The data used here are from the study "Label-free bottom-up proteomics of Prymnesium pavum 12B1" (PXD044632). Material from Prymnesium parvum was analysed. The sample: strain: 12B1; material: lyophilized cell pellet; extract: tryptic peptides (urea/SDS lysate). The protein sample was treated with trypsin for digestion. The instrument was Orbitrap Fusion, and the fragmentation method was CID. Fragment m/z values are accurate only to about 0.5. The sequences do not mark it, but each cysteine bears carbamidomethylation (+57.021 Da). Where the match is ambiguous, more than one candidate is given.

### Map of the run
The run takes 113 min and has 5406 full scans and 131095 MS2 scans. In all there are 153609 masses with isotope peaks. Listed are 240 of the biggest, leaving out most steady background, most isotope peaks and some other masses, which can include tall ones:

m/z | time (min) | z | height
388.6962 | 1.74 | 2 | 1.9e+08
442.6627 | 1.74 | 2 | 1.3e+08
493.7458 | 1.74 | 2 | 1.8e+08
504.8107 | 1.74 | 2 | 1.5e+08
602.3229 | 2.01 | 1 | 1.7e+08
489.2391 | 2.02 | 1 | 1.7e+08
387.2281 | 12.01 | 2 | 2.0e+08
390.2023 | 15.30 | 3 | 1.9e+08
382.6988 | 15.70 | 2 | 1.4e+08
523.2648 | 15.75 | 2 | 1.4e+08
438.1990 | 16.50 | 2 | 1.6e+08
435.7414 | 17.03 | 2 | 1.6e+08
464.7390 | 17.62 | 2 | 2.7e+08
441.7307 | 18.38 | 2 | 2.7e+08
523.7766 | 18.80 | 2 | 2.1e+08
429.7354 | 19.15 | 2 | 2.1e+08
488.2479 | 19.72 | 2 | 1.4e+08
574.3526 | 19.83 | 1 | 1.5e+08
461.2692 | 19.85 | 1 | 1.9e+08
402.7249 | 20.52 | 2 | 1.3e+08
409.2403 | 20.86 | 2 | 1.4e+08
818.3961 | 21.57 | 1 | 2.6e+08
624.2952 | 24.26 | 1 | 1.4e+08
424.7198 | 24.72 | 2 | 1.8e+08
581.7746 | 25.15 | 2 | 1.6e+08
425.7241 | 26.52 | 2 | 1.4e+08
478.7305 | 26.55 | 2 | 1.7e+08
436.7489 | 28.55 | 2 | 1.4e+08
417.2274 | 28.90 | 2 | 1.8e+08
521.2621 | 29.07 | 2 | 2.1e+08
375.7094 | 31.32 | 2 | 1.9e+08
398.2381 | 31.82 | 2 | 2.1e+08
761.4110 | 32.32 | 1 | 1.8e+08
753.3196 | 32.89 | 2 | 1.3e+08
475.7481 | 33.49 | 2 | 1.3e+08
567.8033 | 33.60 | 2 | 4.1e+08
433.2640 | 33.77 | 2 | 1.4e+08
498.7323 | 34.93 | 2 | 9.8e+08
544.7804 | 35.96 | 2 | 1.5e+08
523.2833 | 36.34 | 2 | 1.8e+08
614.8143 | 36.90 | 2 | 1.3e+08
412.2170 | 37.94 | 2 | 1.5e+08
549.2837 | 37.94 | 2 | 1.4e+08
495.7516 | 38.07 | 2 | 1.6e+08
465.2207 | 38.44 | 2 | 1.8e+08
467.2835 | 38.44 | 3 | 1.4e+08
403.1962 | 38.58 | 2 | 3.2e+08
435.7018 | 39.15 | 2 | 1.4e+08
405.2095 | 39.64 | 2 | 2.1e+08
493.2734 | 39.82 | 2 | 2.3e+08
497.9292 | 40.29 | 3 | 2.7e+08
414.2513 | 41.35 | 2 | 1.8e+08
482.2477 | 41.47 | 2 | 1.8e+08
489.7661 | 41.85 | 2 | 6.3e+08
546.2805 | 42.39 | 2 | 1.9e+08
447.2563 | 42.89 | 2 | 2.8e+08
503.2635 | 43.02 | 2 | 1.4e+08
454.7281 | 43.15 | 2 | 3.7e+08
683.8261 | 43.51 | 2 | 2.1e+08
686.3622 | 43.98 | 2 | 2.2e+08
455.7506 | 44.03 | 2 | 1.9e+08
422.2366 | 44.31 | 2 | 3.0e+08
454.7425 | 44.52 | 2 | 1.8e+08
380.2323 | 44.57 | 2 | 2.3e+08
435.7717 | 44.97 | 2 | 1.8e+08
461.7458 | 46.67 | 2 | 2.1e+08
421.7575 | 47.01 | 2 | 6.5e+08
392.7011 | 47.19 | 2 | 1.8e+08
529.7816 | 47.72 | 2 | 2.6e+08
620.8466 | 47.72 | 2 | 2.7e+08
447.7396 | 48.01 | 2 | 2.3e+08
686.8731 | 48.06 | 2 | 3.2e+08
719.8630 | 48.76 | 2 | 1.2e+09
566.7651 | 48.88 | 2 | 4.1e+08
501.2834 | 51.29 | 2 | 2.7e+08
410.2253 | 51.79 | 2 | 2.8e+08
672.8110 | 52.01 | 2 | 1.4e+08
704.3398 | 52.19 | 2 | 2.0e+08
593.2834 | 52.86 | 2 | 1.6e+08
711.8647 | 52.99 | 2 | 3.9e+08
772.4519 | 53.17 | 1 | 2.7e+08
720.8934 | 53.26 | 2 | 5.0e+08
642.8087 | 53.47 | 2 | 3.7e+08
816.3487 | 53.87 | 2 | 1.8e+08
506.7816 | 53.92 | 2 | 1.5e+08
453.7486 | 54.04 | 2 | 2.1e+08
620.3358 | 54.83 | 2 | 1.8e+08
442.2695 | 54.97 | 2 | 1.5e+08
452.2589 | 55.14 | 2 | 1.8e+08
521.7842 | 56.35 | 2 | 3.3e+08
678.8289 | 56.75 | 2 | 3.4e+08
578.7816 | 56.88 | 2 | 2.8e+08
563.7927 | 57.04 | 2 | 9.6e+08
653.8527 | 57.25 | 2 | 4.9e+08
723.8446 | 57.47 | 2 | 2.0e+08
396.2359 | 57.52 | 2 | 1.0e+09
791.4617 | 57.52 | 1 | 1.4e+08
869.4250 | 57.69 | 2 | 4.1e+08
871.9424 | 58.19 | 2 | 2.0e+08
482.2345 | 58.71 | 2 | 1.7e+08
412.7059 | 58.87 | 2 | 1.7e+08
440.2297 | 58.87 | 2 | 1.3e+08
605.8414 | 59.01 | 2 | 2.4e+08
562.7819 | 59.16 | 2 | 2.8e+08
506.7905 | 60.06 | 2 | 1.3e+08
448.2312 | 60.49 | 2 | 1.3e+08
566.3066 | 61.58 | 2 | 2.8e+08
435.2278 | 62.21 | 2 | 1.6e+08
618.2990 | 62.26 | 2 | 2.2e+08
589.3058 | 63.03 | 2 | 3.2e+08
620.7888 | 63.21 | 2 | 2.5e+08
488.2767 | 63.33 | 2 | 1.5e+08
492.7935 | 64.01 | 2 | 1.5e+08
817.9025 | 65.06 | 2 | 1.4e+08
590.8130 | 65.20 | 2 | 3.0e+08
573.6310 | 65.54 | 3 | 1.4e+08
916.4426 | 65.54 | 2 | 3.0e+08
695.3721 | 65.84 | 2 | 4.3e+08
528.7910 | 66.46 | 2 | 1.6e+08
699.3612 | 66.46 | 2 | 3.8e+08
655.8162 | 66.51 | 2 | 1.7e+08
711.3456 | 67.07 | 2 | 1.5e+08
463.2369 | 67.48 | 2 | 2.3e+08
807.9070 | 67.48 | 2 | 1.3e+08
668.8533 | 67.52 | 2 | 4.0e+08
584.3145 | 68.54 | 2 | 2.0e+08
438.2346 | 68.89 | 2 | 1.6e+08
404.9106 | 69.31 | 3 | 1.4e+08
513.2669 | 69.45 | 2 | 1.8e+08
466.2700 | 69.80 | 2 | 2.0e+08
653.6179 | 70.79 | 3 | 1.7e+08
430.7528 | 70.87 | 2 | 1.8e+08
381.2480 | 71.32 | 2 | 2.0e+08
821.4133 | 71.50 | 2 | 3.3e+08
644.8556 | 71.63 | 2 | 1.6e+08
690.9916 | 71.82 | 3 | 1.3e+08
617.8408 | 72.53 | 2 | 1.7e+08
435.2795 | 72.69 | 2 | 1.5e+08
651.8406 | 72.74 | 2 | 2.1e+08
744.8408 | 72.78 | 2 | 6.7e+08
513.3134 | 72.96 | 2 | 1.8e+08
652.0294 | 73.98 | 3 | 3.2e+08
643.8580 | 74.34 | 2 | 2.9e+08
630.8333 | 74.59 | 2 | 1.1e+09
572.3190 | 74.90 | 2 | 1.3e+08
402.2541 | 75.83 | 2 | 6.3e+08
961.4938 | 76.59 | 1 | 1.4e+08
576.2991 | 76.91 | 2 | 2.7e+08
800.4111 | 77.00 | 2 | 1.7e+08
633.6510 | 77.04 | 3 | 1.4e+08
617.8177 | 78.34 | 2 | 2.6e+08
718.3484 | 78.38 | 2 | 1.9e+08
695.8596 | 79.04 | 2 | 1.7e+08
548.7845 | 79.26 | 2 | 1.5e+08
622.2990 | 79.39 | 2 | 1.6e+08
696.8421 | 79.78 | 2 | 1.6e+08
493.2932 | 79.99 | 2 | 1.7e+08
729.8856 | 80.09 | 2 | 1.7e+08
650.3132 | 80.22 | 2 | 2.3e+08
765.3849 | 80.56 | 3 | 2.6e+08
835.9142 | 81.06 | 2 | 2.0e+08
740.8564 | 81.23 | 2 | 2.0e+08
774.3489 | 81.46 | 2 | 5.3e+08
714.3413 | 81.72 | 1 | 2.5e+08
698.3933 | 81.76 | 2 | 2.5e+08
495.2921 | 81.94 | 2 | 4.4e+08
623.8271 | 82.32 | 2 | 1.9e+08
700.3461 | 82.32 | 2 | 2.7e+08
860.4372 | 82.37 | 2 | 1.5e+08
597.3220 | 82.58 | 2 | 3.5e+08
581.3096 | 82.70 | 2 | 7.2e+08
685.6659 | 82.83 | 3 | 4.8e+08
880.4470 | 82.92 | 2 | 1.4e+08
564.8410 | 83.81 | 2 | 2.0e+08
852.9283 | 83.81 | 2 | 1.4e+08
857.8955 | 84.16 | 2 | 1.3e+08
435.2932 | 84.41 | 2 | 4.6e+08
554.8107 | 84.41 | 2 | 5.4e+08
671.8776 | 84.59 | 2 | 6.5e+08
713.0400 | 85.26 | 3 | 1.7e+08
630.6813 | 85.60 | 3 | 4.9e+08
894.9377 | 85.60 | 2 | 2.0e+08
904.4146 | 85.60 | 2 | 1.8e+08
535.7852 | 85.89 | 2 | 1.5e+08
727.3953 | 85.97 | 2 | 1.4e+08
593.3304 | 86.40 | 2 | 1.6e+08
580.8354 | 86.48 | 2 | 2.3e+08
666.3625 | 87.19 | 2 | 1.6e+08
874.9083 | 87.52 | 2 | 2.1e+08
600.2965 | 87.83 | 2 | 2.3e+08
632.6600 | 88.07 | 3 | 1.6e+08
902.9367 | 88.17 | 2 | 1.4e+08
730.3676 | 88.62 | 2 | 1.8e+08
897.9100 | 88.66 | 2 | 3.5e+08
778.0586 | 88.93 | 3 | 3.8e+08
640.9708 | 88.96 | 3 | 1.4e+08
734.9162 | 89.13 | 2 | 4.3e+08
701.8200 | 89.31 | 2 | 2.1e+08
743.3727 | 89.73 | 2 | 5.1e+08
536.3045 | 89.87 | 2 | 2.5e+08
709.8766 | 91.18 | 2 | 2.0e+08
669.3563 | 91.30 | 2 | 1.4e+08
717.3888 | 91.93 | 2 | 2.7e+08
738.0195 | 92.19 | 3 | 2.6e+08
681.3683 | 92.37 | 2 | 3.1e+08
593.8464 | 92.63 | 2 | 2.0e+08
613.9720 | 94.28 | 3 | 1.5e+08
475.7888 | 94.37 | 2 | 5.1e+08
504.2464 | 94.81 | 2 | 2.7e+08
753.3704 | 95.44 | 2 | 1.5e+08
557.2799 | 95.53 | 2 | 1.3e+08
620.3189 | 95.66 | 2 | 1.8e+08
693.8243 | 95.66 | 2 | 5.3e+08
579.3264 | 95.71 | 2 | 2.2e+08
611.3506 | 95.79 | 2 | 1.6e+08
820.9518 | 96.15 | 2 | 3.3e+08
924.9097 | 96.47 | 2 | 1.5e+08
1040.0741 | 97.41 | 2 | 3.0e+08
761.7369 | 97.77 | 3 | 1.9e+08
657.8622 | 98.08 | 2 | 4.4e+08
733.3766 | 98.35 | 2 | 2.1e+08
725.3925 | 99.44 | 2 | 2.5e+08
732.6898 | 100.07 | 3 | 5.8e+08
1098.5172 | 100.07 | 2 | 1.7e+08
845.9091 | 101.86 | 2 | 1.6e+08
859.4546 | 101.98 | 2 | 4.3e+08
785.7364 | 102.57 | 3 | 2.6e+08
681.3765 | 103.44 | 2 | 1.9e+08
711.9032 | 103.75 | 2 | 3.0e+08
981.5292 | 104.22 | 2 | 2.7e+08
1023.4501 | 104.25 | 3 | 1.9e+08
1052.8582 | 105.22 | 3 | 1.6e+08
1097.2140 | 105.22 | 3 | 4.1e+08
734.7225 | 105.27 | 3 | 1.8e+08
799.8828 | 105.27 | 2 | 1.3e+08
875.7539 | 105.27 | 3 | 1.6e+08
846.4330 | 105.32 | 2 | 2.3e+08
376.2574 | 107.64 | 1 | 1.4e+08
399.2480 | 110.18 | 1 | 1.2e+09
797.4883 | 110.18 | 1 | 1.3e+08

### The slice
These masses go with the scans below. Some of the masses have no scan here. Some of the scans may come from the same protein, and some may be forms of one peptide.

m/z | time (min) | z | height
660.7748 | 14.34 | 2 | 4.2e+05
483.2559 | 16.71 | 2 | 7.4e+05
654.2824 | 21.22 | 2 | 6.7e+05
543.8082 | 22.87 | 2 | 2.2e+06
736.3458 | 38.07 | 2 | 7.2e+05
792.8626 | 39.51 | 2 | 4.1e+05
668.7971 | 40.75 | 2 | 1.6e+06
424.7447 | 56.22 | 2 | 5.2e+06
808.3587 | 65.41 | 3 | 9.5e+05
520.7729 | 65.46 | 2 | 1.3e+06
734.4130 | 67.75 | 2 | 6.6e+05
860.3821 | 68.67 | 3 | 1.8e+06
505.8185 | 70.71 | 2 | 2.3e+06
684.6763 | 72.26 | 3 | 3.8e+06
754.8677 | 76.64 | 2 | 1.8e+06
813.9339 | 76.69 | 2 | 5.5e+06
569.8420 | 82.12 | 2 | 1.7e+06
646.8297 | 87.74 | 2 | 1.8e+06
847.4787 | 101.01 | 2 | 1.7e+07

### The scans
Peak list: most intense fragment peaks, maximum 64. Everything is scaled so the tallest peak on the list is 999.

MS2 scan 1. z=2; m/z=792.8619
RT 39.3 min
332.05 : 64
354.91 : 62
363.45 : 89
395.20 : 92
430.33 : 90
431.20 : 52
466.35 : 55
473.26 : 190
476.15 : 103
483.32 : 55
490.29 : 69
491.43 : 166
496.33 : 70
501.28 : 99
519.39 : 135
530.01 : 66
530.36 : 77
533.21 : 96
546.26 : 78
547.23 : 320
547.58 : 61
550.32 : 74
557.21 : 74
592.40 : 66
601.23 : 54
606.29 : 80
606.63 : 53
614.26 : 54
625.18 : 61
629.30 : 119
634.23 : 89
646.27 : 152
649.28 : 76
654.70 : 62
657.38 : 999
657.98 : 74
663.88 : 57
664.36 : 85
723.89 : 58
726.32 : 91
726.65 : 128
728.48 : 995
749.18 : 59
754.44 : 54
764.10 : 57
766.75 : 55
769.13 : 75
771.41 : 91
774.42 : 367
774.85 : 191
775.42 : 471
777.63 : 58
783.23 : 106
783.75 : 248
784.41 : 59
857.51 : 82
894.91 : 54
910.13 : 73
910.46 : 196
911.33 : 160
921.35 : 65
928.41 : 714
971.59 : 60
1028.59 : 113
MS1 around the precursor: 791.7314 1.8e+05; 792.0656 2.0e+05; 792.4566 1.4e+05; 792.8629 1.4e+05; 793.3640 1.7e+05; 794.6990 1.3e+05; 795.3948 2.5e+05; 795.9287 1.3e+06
Interpretation: DSDPAAGNTVPSPGGSR
Confidence: 0.90
Source protein: RRM domain-containing protein (AB1Y20_003890, A0AB34J5Z4)
Peak identities: 473.26 [y5]; 550.32 [y12^2]; 557.21 [b6]; 614.26 [b7]; 657.38 [y7]; 728.48 [b8]; 783.75 [p-H2O^2]; 857.51 [y9]; 910.46 [b10-H2O]; 928.41 [b10]; 971.59 [y10]; 1028.59 [y11]

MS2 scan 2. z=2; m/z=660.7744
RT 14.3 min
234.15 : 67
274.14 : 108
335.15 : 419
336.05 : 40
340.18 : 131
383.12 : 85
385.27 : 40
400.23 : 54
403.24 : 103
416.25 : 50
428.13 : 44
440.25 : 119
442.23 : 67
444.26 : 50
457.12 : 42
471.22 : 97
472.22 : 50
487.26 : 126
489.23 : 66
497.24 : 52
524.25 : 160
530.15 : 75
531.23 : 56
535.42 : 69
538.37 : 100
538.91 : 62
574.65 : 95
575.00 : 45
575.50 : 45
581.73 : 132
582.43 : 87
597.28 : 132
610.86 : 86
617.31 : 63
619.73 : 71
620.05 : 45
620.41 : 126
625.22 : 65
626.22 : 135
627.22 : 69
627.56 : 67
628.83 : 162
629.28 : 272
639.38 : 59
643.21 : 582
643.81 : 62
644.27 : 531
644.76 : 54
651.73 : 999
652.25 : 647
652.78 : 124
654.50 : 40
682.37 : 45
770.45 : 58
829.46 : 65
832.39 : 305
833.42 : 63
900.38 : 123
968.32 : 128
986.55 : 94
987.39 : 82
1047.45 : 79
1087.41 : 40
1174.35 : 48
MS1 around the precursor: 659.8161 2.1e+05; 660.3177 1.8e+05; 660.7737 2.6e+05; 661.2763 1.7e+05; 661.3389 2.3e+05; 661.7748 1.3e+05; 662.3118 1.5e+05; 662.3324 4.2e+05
Interpretation: no reliable match

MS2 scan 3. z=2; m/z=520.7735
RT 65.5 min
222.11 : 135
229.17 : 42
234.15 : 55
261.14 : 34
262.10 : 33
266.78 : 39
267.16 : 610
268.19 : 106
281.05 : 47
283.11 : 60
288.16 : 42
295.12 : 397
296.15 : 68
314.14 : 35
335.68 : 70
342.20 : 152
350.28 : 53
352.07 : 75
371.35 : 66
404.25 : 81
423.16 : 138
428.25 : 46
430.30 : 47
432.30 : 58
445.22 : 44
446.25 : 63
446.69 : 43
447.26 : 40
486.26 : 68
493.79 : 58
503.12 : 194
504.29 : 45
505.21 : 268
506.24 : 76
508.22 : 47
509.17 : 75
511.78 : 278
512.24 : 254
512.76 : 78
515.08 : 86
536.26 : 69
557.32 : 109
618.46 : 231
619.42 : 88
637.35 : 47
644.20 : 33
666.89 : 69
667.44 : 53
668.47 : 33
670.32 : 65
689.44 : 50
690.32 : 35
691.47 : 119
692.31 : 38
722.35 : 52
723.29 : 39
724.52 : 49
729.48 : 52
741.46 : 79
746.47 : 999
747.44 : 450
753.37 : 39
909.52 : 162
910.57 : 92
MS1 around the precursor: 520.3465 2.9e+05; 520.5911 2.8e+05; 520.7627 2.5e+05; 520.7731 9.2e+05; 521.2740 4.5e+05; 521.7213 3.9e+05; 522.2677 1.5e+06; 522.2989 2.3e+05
Interpretation: MYGALTGLSK
Confidence: 0.99
Source protein: phosphoglycerate mutase (2,3-diphosphoglycerate-dependent) (AB1Y20_013075, A0AB34IKE2)
Peak identities: 234.15 [y2]; 267.16 [a2]; 295.12 [b2]; 352.07 [b3]; 404.25 [y4]; 423.16 [b4]; 505.21 [y5]; 506.24 [y5 iso1]; 508.22 [a5]; 511.78 [p-H2O^2]; 536.26 [b5]; 618.46 [y6]; 619.42 [y6 iso1]; 637.35 [b6]; 689.44 [y7]; 729.48 [y8-NH3]; 746.47 [y8]; 747.44 [y8 iso1]; 909.52 [y9]; 910.57 [y9 iso1]

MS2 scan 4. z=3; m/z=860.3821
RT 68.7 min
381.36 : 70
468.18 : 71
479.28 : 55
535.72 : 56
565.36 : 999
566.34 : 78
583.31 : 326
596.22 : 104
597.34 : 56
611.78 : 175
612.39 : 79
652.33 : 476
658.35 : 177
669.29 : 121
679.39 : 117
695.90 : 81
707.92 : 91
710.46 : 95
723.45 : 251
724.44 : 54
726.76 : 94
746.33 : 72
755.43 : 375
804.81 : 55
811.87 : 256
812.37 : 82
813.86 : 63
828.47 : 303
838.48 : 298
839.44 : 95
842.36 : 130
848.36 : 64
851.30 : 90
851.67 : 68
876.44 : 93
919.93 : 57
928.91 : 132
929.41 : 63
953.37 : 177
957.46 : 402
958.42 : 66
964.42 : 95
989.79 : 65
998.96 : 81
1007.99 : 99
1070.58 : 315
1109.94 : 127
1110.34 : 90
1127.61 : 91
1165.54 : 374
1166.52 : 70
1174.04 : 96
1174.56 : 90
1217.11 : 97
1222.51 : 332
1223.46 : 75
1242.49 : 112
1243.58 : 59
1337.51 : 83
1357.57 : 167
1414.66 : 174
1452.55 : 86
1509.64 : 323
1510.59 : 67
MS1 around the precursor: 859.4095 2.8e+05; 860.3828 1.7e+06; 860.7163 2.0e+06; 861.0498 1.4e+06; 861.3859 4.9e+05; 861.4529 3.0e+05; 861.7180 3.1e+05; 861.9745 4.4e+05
Interpretation: TMKPAEGIEIGDDGPDDDASPSYAK
Confidence: 0.99
Source protein: Formin-like protein (AB1Y20_000433, A0AB34K8I5)
Peak identities: 381.36 [y3]; 468.18 [y4]; 479.28 [b9^2]; 535.72 [b10^2]; 565.36 [y5]; 566.34 [y5 iso1]; 583.31 [y11^2]; 611.78 [y12^2]; 652.33 [y6]; 658.35 [b6]; 669.29 [y13^2]; 679.39 [b13^2]; 707.92 [b14^2]; 723.45 [y7]; 724.44 [y7 iso1]; 726.76 [y14^2]; 746.33 [y15-H2O^2]; 755.43 [y15^2]; 804.81 [b16-H2O^2]; 811.87 [y16^2]; 813.86 [b16^2]; 828.47 [b8]; 838.48 [y8]; 839.44 [y8 iso1]; 876.44 [y17^2]; 919.93 [b18-H2O^2]; 928.91 [b18^2]; 953.37 [y9]; 957.46 [b9]; 958.42 [b9 iso1]; 964.42 [b19^2]; 998.96 [b20-H2O^2]; 1007.99 [b20^2]; 1070.58 [b10]; 1109.94 [y22^2]; 1127.61 [b11]; 1165.54 [y11]; 1166.52 [y11 iso1]; 1174.04 [y23^2]; 1217.11 [b24^2]; 1222.51 [y12]; 1223.46 [y12 iso1]; 1242.49 [b12]; 1243.58 [b12 iso1]; 1337.51 [y13]; 1357.57 [b13]; 1414.66 [b14]; 1452.55 [y14]; 1509.64 [y15]; 1510.59 [y15 iso1]

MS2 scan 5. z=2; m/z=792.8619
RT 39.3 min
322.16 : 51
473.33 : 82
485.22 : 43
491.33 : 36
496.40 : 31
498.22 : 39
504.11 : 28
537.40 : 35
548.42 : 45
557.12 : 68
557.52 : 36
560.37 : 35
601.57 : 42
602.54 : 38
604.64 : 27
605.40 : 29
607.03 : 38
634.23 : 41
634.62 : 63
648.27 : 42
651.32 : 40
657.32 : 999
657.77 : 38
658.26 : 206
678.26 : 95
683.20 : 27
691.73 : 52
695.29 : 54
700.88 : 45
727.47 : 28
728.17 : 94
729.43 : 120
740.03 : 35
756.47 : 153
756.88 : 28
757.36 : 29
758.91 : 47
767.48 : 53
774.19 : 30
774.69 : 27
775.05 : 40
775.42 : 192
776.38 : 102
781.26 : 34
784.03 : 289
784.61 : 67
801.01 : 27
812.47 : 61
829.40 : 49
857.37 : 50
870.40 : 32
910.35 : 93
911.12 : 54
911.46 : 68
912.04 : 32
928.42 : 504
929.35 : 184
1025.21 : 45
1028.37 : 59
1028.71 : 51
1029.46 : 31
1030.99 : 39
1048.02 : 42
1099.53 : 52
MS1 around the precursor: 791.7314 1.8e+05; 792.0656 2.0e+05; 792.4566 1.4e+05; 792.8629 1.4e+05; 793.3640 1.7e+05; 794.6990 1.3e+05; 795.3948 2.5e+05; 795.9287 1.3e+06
The same precursor as scan 1 and at about the same time. Recurring here: that scan's b6, b8, b10, y5, y7 and y9.
Interpretation: DSDPAAGNTVPSPGGSR
Confidence: 0.99
Source protein: RRM domain-containing protein (AB1Y20_003890, A0AB34J5Z4)
Peak identities: 473.33 [y5]; 557.12 [b6]; 560.37 [y6]; 657.32 [y7]; 728.17 [b8]; 756.47 [y8]; 784.03 [p-H2O^2]; 829.40 [b9]; 857.37 [y9]; 910.35 [b10-H2O]; 928.42 [b10]; 929.35 [b10 iso1]; 1099.53 [y12]

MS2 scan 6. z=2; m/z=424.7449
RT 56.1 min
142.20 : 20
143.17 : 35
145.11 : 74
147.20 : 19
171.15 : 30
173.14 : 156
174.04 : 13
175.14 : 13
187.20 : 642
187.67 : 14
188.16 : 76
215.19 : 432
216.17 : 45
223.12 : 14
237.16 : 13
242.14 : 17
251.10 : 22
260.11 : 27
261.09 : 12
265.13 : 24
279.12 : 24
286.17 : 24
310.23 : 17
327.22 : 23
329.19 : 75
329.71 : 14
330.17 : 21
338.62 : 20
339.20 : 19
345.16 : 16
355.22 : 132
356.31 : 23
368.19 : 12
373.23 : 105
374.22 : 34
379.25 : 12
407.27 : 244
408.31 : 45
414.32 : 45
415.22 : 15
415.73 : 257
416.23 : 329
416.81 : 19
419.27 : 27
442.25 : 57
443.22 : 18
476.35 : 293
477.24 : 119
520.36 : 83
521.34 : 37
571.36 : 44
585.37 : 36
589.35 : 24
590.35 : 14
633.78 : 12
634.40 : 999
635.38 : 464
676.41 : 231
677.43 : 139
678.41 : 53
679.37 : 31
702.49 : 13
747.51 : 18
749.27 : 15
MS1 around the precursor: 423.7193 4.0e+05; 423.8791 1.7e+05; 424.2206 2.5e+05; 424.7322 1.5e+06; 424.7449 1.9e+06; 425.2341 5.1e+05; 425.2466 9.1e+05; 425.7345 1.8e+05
Interpretation: TLNIPYK
Confidence: 0.99
Source protein: peptidylprolyl isomerase (AB1Y20_012516, A0AB34IKX2)
Peak identities: 187.20 [a2]; 215.19 [b2]; 329.19 [b3]; 407.27 [y3]; 408.31 [y3 iso1]; 414.32 [a4]; 415.73 [p-H2O^2]; 442.25 [b4]; 443.22 [b4 iso1]; 520.36 [y4]; 634.40 [y5]; 635.38 [y5 iso1]

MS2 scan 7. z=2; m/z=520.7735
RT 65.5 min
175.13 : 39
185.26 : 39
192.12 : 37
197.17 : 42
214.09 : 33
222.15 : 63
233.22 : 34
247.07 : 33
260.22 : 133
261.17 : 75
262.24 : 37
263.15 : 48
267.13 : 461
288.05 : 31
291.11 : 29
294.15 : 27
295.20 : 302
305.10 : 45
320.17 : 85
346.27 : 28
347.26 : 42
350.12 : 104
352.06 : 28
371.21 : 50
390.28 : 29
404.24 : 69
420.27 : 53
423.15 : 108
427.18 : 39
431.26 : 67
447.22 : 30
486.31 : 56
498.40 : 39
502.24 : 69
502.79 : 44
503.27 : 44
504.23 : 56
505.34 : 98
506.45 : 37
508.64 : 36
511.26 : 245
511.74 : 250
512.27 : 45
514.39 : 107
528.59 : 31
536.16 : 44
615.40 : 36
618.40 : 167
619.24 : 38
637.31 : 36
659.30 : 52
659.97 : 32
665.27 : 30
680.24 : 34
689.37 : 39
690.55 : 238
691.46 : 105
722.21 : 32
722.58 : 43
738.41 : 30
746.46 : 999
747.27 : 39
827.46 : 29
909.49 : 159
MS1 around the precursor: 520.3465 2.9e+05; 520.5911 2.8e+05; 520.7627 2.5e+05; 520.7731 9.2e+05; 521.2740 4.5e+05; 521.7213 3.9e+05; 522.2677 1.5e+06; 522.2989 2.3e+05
Same precursor as scan 3 and at about the same time. Shared peaks include that scan's b4, b6, y4, y5, y6, y7, y8 and y9.
Interpretation: MYGALTGLSK
Confidence: 0.99
Source protein: phosphoglycerate mutase (2,3-diphosphoglycerate-dependent) (AB1Y20_013075, A0AB34IKE2)
Peak identities: 267.13 [a2]; 295.20 [b2]; 347.26 [y3]; 352.06 [b3]; 404.24 [y4]; 423.15 [b4]; 505.34 [y5]; 506.45 [y5 iso1]; 511.74 [p-H2O^2]; 618.40 [y6]; 637.31 [b6]; 689.37 [y7]; 746.46 [y8]; 747.27 [y8 iso1]; 909.49 [y9]

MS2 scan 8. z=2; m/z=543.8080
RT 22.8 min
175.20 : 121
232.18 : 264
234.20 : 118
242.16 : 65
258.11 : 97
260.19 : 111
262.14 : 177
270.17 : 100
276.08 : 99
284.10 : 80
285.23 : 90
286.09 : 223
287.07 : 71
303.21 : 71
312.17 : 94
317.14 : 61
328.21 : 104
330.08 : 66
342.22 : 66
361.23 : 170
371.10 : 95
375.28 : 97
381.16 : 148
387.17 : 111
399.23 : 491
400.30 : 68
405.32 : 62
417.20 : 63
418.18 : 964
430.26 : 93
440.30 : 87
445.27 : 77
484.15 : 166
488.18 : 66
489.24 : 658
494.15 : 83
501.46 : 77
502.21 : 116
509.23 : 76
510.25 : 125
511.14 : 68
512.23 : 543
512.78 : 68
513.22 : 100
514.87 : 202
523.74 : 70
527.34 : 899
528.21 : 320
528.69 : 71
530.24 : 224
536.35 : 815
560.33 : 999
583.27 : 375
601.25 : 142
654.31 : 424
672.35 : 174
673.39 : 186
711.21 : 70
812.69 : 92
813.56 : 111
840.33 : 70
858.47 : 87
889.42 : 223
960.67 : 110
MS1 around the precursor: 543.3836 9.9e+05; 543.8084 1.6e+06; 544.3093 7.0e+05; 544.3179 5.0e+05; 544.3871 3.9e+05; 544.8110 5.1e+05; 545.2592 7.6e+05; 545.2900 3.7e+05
Interpretation: none found

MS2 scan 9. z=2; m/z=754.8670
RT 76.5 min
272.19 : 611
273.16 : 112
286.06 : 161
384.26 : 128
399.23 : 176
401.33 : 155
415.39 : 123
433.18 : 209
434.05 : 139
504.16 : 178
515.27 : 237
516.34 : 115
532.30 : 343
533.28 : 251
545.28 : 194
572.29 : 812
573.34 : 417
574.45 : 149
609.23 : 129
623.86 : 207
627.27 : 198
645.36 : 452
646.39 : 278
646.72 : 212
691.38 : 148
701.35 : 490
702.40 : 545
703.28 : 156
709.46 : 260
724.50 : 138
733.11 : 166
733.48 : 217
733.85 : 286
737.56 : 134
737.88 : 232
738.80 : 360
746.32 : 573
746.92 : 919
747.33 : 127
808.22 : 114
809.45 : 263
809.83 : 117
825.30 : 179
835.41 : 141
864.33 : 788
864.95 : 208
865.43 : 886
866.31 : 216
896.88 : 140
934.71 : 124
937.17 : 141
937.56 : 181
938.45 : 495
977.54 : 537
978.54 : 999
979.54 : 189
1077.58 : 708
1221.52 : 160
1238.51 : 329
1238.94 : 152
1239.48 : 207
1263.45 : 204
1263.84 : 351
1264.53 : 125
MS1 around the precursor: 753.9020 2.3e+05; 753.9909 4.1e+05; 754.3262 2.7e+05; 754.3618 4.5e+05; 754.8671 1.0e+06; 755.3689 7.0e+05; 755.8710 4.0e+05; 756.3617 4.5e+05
Interpretation: FVGEVLYEGNEPR
Confidence: 0.99
Source protein: Formin-like protein (AB1Y20_000433, A0AB34K8I5)
Peak identities: 272.19 [y2]; 401.33 [y3]; 433.18 [b4]; 515.27 [y4]; 532.30 [b5]; 572.29 [y5]; 627.27 [b6-H2O]; 645.36 [b6]; 701.35 [y6]; 746.32 [p-H2O^2]; 864.33 [y7]; 937.56 [b8]; 977.54 [y8]

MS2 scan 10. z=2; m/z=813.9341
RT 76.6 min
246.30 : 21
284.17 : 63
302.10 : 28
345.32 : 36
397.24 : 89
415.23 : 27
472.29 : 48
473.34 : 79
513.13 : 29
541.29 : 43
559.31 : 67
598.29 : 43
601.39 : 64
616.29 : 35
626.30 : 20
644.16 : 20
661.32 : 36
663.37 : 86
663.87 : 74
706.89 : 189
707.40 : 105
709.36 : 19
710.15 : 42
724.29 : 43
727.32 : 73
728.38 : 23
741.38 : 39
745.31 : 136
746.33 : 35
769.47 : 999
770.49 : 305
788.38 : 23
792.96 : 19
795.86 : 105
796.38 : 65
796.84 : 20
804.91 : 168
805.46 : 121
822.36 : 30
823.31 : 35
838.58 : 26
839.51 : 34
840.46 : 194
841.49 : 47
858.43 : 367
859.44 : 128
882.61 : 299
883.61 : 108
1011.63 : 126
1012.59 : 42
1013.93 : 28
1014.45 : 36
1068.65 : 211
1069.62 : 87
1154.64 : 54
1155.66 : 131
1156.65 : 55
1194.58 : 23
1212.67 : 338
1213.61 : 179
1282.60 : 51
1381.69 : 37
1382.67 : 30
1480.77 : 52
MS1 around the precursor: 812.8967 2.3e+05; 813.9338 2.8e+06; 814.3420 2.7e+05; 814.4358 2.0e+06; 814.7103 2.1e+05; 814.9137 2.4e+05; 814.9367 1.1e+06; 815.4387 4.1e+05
Interpretation: DVSIGSGELPAQGAVVK
Confidence: 0.99
Source protein: peptidylprolyl isomerase (AB1Y20_012516, A0AB34IKX2)
Peak identities: 246.30 [y2]; 284.17 [b3-H2O]; 302.10 [b3]; 345.32 [y3]; 397.24 [b4-H2O]; 415.23 [b4]; 472.29 [b5]; 473.34 [y5]; 541.29 [b6-H2O]; 559.31 [b6]; 598.29 [b7-H2O]; 601.39 [y6]; 616.29 [b7]; 663.37 [y14^2]; 706.89 [y15^2]; 727.32 [b8-H2O]; 745.31 [b8]; 746.33 [b8 iso1]; 769.47 [y8]; 770.49 [y8 iso1]; 804.91 [p-H2O^2]; 840.46 [b9-H2O]; 841.49 [b9-H2O iso1]; 858.43 [b9]; 859.44 [b9 iso1]; 882.61 [y9]; 883.61 [y9 iso1]; 1011.63 [y10]; 1012.59 [y10 iso1]; 1068.65 [y11]; 1069.62 [y11 iso1]; 1154.64 [b12]; 1155.66 [y12]; 1156.65 [y12 iso1]; 1212.67 [y13]; 1213.61 [y13 iso1]; 1282.60 [b14]; 1381.69 [b15]; 1382.67 [b15 iso1]; 1480.77 [b16]

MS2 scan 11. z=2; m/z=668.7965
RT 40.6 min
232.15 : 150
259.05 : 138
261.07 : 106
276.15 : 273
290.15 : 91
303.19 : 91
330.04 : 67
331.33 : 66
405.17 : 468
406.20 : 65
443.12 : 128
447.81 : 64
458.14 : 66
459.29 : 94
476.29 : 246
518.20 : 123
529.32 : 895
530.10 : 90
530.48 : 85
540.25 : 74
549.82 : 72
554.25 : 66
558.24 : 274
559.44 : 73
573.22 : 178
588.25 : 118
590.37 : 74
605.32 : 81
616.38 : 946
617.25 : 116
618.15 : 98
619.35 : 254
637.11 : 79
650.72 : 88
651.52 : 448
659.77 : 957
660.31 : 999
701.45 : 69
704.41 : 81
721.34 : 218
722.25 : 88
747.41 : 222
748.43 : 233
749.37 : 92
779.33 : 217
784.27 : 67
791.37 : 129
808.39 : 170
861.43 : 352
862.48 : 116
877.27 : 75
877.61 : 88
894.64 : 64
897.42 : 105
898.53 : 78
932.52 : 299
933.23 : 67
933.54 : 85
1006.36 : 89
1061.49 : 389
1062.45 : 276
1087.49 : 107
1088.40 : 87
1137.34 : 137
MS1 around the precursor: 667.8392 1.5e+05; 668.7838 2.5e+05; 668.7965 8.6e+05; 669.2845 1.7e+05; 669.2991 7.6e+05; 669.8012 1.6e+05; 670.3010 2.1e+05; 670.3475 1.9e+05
Interpretation: EM[Oxidation]AQCLEQVGR
Confidence: 0.99
Source protein: Formin-like protein (AB1Y20_000433, A0AB34K8I5)
Peak identities: 232.15 [y2]; 259.05 [b2-H2O]; 330.04 [b3-H2O]; 331.33 [y3]; 458.14 [b4-H2O]; 459.29 [y4]; 476.29 [b4]; 588.25 [y5]; 659.77 [p-H2O^2]; 701.45 [y6]; 861.43 [y7]; 862.48 [y7 iso1]; 1006.36 [b8]; 1087.49 [b9-H2O]

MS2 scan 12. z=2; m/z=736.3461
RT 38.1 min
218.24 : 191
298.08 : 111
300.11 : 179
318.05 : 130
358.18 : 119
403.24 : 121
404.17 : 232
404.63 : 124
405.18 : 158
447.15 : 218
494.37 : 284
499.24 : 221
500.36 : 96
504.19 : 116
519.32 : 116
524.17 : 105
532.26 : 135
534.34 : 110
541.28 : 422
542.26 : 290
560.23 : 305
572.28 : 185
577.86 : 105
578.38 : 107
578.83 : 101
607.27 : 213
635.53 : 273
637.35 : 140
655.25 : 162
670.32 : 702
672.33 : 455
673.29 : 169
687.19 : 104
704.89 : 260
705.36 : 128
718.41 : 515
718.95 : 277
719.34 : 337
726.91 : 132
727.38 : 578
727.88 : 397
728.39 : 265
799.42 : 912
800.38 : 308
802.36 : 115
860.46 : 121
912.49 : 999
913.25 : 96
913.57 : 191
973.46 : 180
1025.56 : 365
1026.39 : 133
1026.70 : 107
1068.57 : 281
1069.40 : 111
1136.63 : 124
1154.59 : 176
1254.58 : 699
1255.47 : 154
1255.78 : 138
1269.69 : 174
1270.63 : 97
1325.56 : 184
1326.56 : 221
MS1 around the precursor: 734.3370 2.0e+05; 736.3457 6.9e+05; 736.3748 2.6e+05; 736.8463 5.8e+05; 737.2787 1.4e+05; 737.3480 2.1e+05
Interpretation: TTDELLEEHGEAK
Confidence: 0.99
Source protein: phosphoglycerate mutase (2,3-diphosphoglycerate-dependent) (AB1Y20_013075, A0AB34IKE2)
Peak identities: 218.24 [y2]; 300.11 [b3-H2O]; 318.05 [b3]; 404.17 [y4]; 447.15 [b4]; 532.26 [a5]; 541.28 [y5]; 560.23 [b5]; 577.86 [y10^2]; 635.53 [y11^2]; 670.32 [y6]; 727.38 [p-H2O^2]; 799.42 [y7]; 800.38 [y7 iso1]; 802.36 [b7]; 912.49 [y8]; 1025.56 [y9]; 1026.39 [y9 iso1]; 1068.57 [b9]; 1069.40 [b9 iso1]; 1154.59 [y10]; 1254.58 [b11]; 1255.47 [b11 iso1]; 1269.69 [y11]; 1270.63 [y11 iso1]; 1325.56 [b12]

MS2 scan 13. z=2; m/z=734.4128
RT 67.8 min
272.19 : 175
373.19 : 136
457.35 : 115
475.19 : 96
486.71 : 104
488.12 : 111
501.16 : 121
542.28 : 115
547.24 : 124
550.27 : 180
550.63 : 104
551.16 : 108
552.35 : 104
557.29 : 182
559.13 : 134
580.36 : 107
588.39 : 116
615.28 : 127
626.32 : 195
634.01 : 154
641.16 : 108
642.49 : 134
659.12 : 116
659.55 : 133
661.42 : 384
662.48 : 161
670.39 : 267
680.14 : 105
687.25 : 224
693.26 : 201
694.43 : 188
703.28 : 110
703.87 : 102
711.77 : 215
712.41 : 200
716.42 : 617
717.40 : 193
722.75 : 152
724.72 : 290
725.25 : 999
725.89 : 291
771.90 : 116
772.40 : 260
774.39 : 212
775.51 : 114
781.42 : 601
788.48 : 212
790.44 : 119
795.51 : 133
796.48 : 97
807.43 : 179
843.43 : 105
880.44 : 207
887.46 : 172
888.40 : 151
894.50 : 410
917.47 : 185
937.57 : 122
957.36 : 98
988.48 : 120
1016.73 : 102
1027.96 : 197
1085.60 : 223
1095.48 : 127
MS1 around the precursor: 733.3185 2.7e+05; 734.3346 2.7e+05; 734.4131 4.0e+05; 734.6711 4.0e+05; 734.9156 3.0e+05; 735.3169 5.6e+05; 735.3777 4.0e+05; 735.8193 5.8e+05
Interpretation: LGVLQNALQQQQK
Confidence: 0.90
Source protein: Uncharacterized protein (AB1Y20_006757, A0AB34J0S1)
Peak identities: 725.25 [p-H2O^2]; 772.40 [y6]; 843.43 [y7]; 937.57 [b9]; 957.36 [y8]; 1085.60 [y9]

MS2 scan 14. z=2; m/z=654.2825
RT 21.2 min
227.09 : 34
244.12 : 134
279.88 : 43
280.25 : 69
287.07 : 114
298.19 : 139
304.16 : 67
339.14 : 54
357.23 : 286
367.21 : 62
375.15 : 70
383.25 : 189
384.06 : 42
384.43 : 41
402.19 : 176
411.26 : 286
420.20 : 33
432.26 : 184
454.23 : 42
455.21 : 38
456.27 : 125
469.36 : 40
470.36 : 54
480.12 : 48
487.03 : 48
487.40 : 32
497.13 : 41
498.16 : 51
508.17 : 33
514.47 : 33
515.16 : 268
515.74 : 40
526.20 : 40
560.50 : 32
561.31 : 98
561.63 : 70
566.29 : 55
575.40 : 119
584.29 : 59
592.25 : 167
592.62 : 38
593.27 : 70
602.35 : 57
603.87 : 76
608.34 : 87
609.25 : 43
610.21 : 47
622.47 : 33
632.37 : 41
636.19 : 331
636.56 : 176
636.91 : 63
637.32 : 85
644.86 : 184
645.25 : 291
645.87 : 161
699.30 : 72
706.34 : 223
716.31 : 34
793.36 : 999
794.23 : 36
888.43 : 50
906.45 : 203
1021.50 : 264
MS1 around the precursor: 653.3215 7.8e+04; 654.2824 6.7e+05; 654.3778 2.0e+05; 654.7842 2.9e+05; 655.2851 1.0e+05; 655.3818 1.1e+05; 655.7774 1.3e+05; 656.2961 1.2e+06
Interpretation: TGQDLSNCGAER
Confidence: 0.99
Source protein: T-cell immunomodulatory protein TIP C2 domain-containing protein (AB1Y20_003787, A0AB34J7K1)
Peak identities: 287.07 [b3]; 304.16 [y2]; 357.23 [y3-H2O]; 375.15 [y3]; 402.19 [b4]; 432.26 [y4]; 498.16 [b5-NH3]; 515.16 [b5]; 575.40 [y10^2]; 584.29 [b6-H2O]; 592.25 [y5]; 602.35 [b6]; 603.87 [y11^2]; 645.25 [p-H2O^2]; 699.30 [b7-NH3]; 706.34 [y6]; 716.31 [b7]; 793.36 [y7]; 794.23 [y7 iso1]; 888.43 [y8-H2O]; 906.45 [y8]; 1021.50 [y9]

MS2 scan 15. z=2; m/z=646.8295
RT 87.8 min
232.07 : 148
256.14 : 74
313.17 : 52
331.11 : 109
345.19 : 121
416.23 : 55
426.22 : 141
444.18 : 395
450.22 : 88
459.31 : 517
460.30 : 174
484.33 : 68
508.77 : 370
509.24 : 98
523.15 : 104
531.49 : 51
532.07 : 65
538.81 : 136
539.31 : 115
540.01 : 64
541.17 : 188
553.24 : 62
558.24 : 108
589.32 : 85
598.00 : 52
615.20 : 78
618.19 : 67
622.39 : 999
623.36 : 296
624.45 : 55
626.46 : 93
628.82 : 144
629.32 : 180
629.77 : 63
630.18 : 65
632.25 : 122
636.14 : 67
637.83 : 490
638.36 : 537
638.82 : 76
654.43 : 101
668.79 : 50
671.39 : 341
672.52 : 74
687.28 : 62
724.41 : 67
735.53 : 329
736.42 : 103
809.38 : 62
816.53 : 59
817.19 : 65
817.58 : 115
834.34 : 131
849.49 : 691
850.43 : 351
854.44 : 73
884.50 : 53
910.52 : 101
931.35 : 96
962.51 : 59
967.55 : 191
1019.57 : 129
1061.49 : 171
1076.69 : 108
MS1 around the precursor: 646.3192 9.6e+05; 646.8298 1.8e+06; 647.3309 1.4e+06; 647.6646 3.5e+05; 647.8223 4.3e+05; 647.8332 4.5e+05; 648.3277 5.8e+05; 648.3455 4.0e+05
Interpretation: DTGGLNLYNLGR
Confidence: 0.99
Source protein: Ribosomal protein S18 (AB1Y20_019570, A0AB34JRE0)
Peak identities: 232.07 [y2]; 256.14 [b3-H2O]; 313.17 [b4-H2O]; 331.11 [b4]; 345.19 [y3]; 416.23 [a5]; 426.22 [b5-H2O]; 444.18 [b5]; 459.31 [y4]; 460.30 [y4 iso1]; 538.81 [y10^2]; 541.17 [b6-NH3]; 558.24 [b6]; 589.32 [y11^2]; 622.39 [y5]; 623.36 [y5 iso1]; 637.83 [p-H2O^2]; 671.39 [b7]; 672.52 [b7 iso1]; 735.53 [y6]; 736.42 [y6 iso1]; 816.53 [b8-H2O]; 834.34 [b8]; 849.49 [y7]; 850.43 [y7 iso1]; 931.35 [b9-NH3]; 962.51 [y8]; 1019.57 [y9]; 1061.49 [b10]; 1076.69 [y10]

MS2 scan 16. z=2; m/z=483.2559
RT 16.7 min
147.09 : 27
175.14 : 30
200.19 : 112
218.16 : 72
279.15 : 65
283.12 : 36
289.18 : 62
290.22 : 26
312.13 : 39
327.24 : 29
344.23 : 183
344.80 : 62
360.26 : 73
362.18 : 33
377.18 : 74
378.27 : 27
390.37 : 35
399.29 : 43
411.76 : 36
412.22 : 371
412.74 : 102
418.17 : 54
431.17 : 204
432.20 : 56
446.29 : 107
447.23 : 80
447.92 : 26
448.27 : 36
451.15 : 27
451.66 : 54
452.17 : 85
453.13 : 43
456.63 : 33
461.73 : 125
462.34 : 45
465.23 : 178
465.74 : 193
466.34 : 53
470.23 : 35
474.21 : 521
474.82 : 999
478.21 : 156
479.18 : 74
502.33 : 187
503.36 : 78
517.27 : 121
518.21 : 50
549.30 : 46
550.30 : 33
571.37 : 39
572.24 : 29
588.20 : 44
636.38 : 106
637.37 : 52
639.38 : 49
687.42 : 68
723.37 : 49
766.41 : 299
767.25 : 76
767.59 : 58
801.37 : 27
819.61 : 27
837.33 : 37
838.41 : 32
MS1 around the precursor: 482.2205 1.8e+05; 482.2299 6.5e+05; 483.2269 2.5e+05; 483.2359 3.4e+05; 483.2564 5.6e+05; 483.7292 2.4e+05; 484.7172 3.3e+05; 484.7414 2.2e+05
Interpretation: no peptide assigned

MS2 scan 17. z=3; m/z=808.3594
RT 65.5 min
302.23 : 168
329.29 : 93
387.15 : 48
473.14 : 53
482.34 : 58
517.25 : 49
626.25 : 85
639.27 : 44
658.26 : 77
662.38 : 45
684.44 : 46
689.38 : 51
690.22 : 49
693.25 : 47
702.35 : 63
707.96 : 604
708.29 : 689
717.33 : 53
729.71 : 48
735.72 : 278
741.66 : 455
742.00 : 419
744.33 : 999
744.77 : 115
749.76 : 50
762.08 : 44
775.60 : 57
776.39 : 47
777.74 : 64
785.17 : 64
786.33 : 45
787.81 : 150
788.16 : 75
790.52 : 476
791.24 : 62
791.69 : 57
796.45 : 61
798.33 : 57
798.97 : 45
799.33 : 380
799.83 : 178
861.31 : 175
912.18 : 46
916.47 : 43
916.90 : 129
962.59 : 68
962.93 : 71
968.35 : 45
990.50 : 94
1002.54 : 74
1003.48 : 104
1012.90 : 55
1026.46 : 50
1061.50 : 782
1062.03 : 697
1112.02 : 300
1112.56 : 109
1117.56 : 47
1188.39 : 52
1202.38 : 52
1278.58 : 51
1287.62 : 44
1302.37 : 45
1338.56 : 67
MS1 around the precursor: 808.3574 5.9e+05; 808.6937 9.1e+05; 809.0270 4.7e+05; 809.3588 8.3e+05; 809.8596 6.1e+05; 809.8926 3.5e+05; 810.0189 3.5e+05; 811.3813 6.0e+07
Interpretation: SITPTSDFPSGASAHYDSSADGPR
Confidence: 0.90
Source protein: Ribosomal protein S18 (AB1Y20_019570, A0AB34JRE0)
Peak identities: 302.23 [b3]; 329.29 [y3]; 482.34 [b5-H2O]; 689.38 [y7]; 702.35 [b7]; 708.29 [y21^3]; 735.72 [y22-H2O^3]; 741.66 [y22^3]; 787.81 [y16^2]; 861.31 [y17^2]; 962.59 [y19^2]; 990.50 [b20^2]; 1012.90 [y20^2]; 1061.50 [y21^2]; 1112.02 [y22^2]

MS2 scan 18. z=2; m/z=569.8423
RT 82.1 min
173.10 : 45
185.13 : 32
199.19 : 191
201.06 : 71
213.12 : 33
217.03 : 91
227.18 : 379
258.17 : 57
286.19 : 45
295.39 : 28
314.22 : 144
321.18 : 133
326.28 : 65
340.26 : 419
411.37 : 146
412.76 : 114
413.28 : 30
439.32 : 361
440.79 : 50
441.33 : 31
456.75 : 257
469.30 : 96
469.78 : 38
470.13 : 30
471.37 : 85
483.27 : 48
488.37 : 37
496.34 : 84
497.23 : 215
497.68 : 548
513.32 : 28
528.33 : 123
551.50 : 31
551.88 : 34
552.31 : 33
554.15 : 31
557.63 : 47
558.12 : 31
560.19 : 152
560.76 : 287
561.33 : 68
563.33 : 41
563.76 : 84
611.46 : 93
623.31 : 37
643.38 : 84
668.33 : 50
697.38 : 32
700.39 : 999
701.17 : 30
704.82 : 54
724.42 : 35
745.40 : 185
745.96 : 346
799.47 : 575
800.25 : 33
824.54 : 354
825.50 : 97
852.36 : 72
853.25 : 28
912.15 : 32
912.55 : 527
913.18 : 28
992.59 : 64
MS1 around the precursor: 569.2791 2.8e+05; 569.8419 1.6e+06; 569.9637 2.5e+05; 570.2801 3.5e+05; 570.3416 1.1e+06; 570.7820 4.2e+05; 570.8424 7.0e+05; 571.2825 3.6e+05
Interpretation: LLLVGDGPNLK
Confidence: 0.99
Source protein: Acyltransferase 3 domain-containing protein (AB1Y20_009293, A0AB34K5A1)
Peak identities: 199.19 [a2]; 227.18 [b2]; 340.26 [b3]; 411.37 [a4]; 439.32 [b4]; 456.75 [y9^2]; 471.37 [y4]; 496.34 [b5]; 513.32 [y10^2]; 528.33 [y5]; 560.76 [p-H2O^2]; 611.46 [b6]; 643.38 [y6]; 668.33 [b7]; 700.39 [y7]; 799.47 [y8]; 912.55 [y9]; 992.59 [b10]

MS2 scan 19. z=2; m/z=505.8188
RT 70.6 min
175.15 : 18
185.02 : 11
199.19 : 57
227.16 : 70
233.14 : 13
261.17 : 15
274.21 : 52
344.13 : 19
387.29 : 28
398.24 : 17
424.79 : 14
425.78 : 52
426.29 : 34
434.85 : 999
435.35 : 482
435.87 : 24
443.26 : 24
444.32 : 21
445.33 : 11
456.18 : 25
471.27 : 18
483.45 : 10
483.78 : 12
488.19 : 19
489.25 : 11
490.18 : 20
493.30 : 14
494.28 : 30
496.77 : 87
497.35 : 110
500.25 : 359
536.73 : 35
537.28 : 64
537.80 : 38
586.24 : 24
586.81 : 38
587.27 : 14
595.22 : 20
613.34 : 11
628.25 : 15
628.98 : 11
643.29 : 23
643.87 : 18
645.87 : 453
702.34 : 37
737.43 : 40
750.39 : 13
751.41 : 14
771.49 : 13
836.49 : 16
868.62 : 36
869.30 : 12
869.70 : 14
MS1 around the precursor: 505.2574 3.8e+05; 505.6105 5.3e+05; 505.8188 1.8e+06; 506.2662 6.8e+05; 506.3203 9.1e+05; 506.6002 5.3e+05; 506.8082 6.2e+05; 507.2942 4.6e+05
Interpretation: AAPGTLILVR
Confidence: 0.99
Source protein: phosphoglycerate mutase (2,3-diphosphoglycerate-dependent) (AB1Y20_013075, A0AB34IKE2)
Peak identities: 274.21 [y2]; 387.29 [y3]; 434.85 [y8^2]; 494.28 [b6-NH3]; 496.77 [p-H2O^2]; 500.25 [y4]; 737.43 [b8]; 868.62 [y8]

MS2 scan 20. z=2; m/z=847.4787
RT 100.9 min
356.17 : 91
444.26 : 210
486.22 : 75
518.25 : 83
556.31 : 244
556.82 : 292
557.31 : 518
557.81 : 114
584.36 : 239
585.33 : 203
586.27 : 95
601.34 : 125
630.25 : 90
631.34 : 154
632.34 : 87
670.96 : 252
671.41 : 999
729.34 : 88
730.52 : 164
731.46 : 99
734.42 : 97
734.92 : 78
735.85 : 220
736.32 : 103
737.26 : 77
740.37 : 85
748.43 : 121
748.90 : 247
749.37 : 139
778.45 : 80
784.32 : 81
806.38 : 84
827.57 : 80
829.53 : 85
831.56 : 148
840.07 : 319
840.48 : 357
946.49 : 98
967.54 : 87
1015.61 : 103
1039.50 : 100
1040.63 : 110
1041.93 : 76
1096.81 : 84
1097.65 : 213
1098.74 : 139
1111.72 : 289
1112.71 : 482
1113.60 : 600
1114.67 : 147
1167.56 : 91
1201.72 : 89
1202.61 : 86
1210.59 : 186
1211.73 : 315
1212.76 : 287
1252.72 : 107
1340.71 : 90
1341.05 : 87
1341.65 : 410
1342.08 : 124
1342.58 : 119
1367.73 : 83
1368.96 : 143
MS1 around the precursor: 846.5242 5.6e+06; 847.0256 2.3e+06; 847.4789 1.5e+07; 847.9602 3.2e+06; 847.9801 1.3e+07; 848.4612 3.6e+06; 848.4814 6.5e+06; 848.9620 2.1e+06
Interpretation: no peptide assigned

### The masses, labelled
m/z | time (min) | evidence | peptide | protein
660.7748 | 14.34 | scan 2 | unlabelled | -
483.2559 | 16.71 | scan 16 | unlabelled | -
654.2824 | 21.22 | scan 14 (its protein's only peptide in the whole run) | TGQDLSNCGAER | T-cell immunomodulatory protein TIP C2 domain-containing protein (A0AB34J7K1) (rests on one peptide)
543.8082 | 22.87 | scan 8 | unlabelled | -
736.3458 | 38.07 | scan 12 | TTDELLEEHGEAK | phosphoglycerate mutase (2,3-diphosphoglycerate-dependent) (A0AB34IKE2)
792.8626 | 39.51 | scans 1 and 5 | DSDPAAGNTVPSPGGSR | RRM domain-containing protein (A0AB34J5Z4)
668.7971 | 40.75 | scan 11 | EM[Oxidation]AQCLEQVGR | Formin-like protein (A0AB34K8I5)
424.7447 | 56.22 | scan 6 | TLNIPYK | peptidylprolyl isomerase (A0AB34IKX2)
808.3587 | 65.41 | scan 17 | SITPTSDFPSGASAHYDSSADGPR | Ribosomal protein S18 (A0AB34JRE0)
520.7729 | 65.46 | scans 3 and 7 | MYGALTGLSK | phosphoglycerate mutase (2,3-diphosphoglycerate-dependent) (A0AB34IKE2)
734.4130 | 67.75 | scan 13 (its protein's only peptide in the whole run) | LGVLQNALQQQQK | Uncharacterized protein (A0AB34J0S1) (rests on one peptide)
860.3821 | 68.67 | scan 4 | TMKPAEGIEIGDDGPDDDASPSYAK | Formin-like protein (A0AB34K8I5)
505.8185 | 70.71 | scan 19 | AAPGTLILVR | phosphoglycerate mutase (2,3-diphosphoglycerate-dependent) (A0AB34IKE2)
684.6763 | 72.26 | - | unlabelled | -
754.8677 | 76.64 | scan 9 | FVGEVLYEGNEPR | Formin-like protein (A0AB34K8I5)
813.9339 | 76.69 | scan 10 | DVSIGSGELPAQGAVVK | peptidylprolyl isomerase (A0AB34IKX2)
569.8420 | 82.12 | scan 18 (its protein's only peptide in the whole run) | LLLVGDGPNLK | Acyltransferase 3 domain-containing protein (A0AB34K5A1) (rests on one peptide)
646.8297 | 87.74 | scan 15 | DTGGLNLYNLGR | Ribosomal protein S18 (A0AB34JRE0)
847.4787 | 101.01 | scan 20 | unlabelled | -

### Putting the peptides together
- Scans 3, 7, 12 and 19: 3 peptides of phosphoglycerate mutase (2,3-diphosphoglycerate-dependent) (AB1Y20_013075, A0AB34IKE2). These scans cover residues 28-37, 126-138 and 422-431 of its 618 residues.
- Scans 4, 9 and 11: 3 peptides of Formin-like protein (AB1Y20_000433, A0AB34K8I5). These scans cover residues 189-213, 333-343 and 389-401 of its 899 residues.
- Scans 6 and 10: 2 peptides of peptidylprolyl isomerase (AB1Y20_012516, A0AB34IKX2). These scans cover residues 55-71 and 121-127 of its 198 residues.
- Scans 15 and 17: 2 peptides of Ribosomal protein S18 (AB1Y20_019570, A0AB34JRE0). These scans cover residues 51-74 and 240-251 of its 259 residues.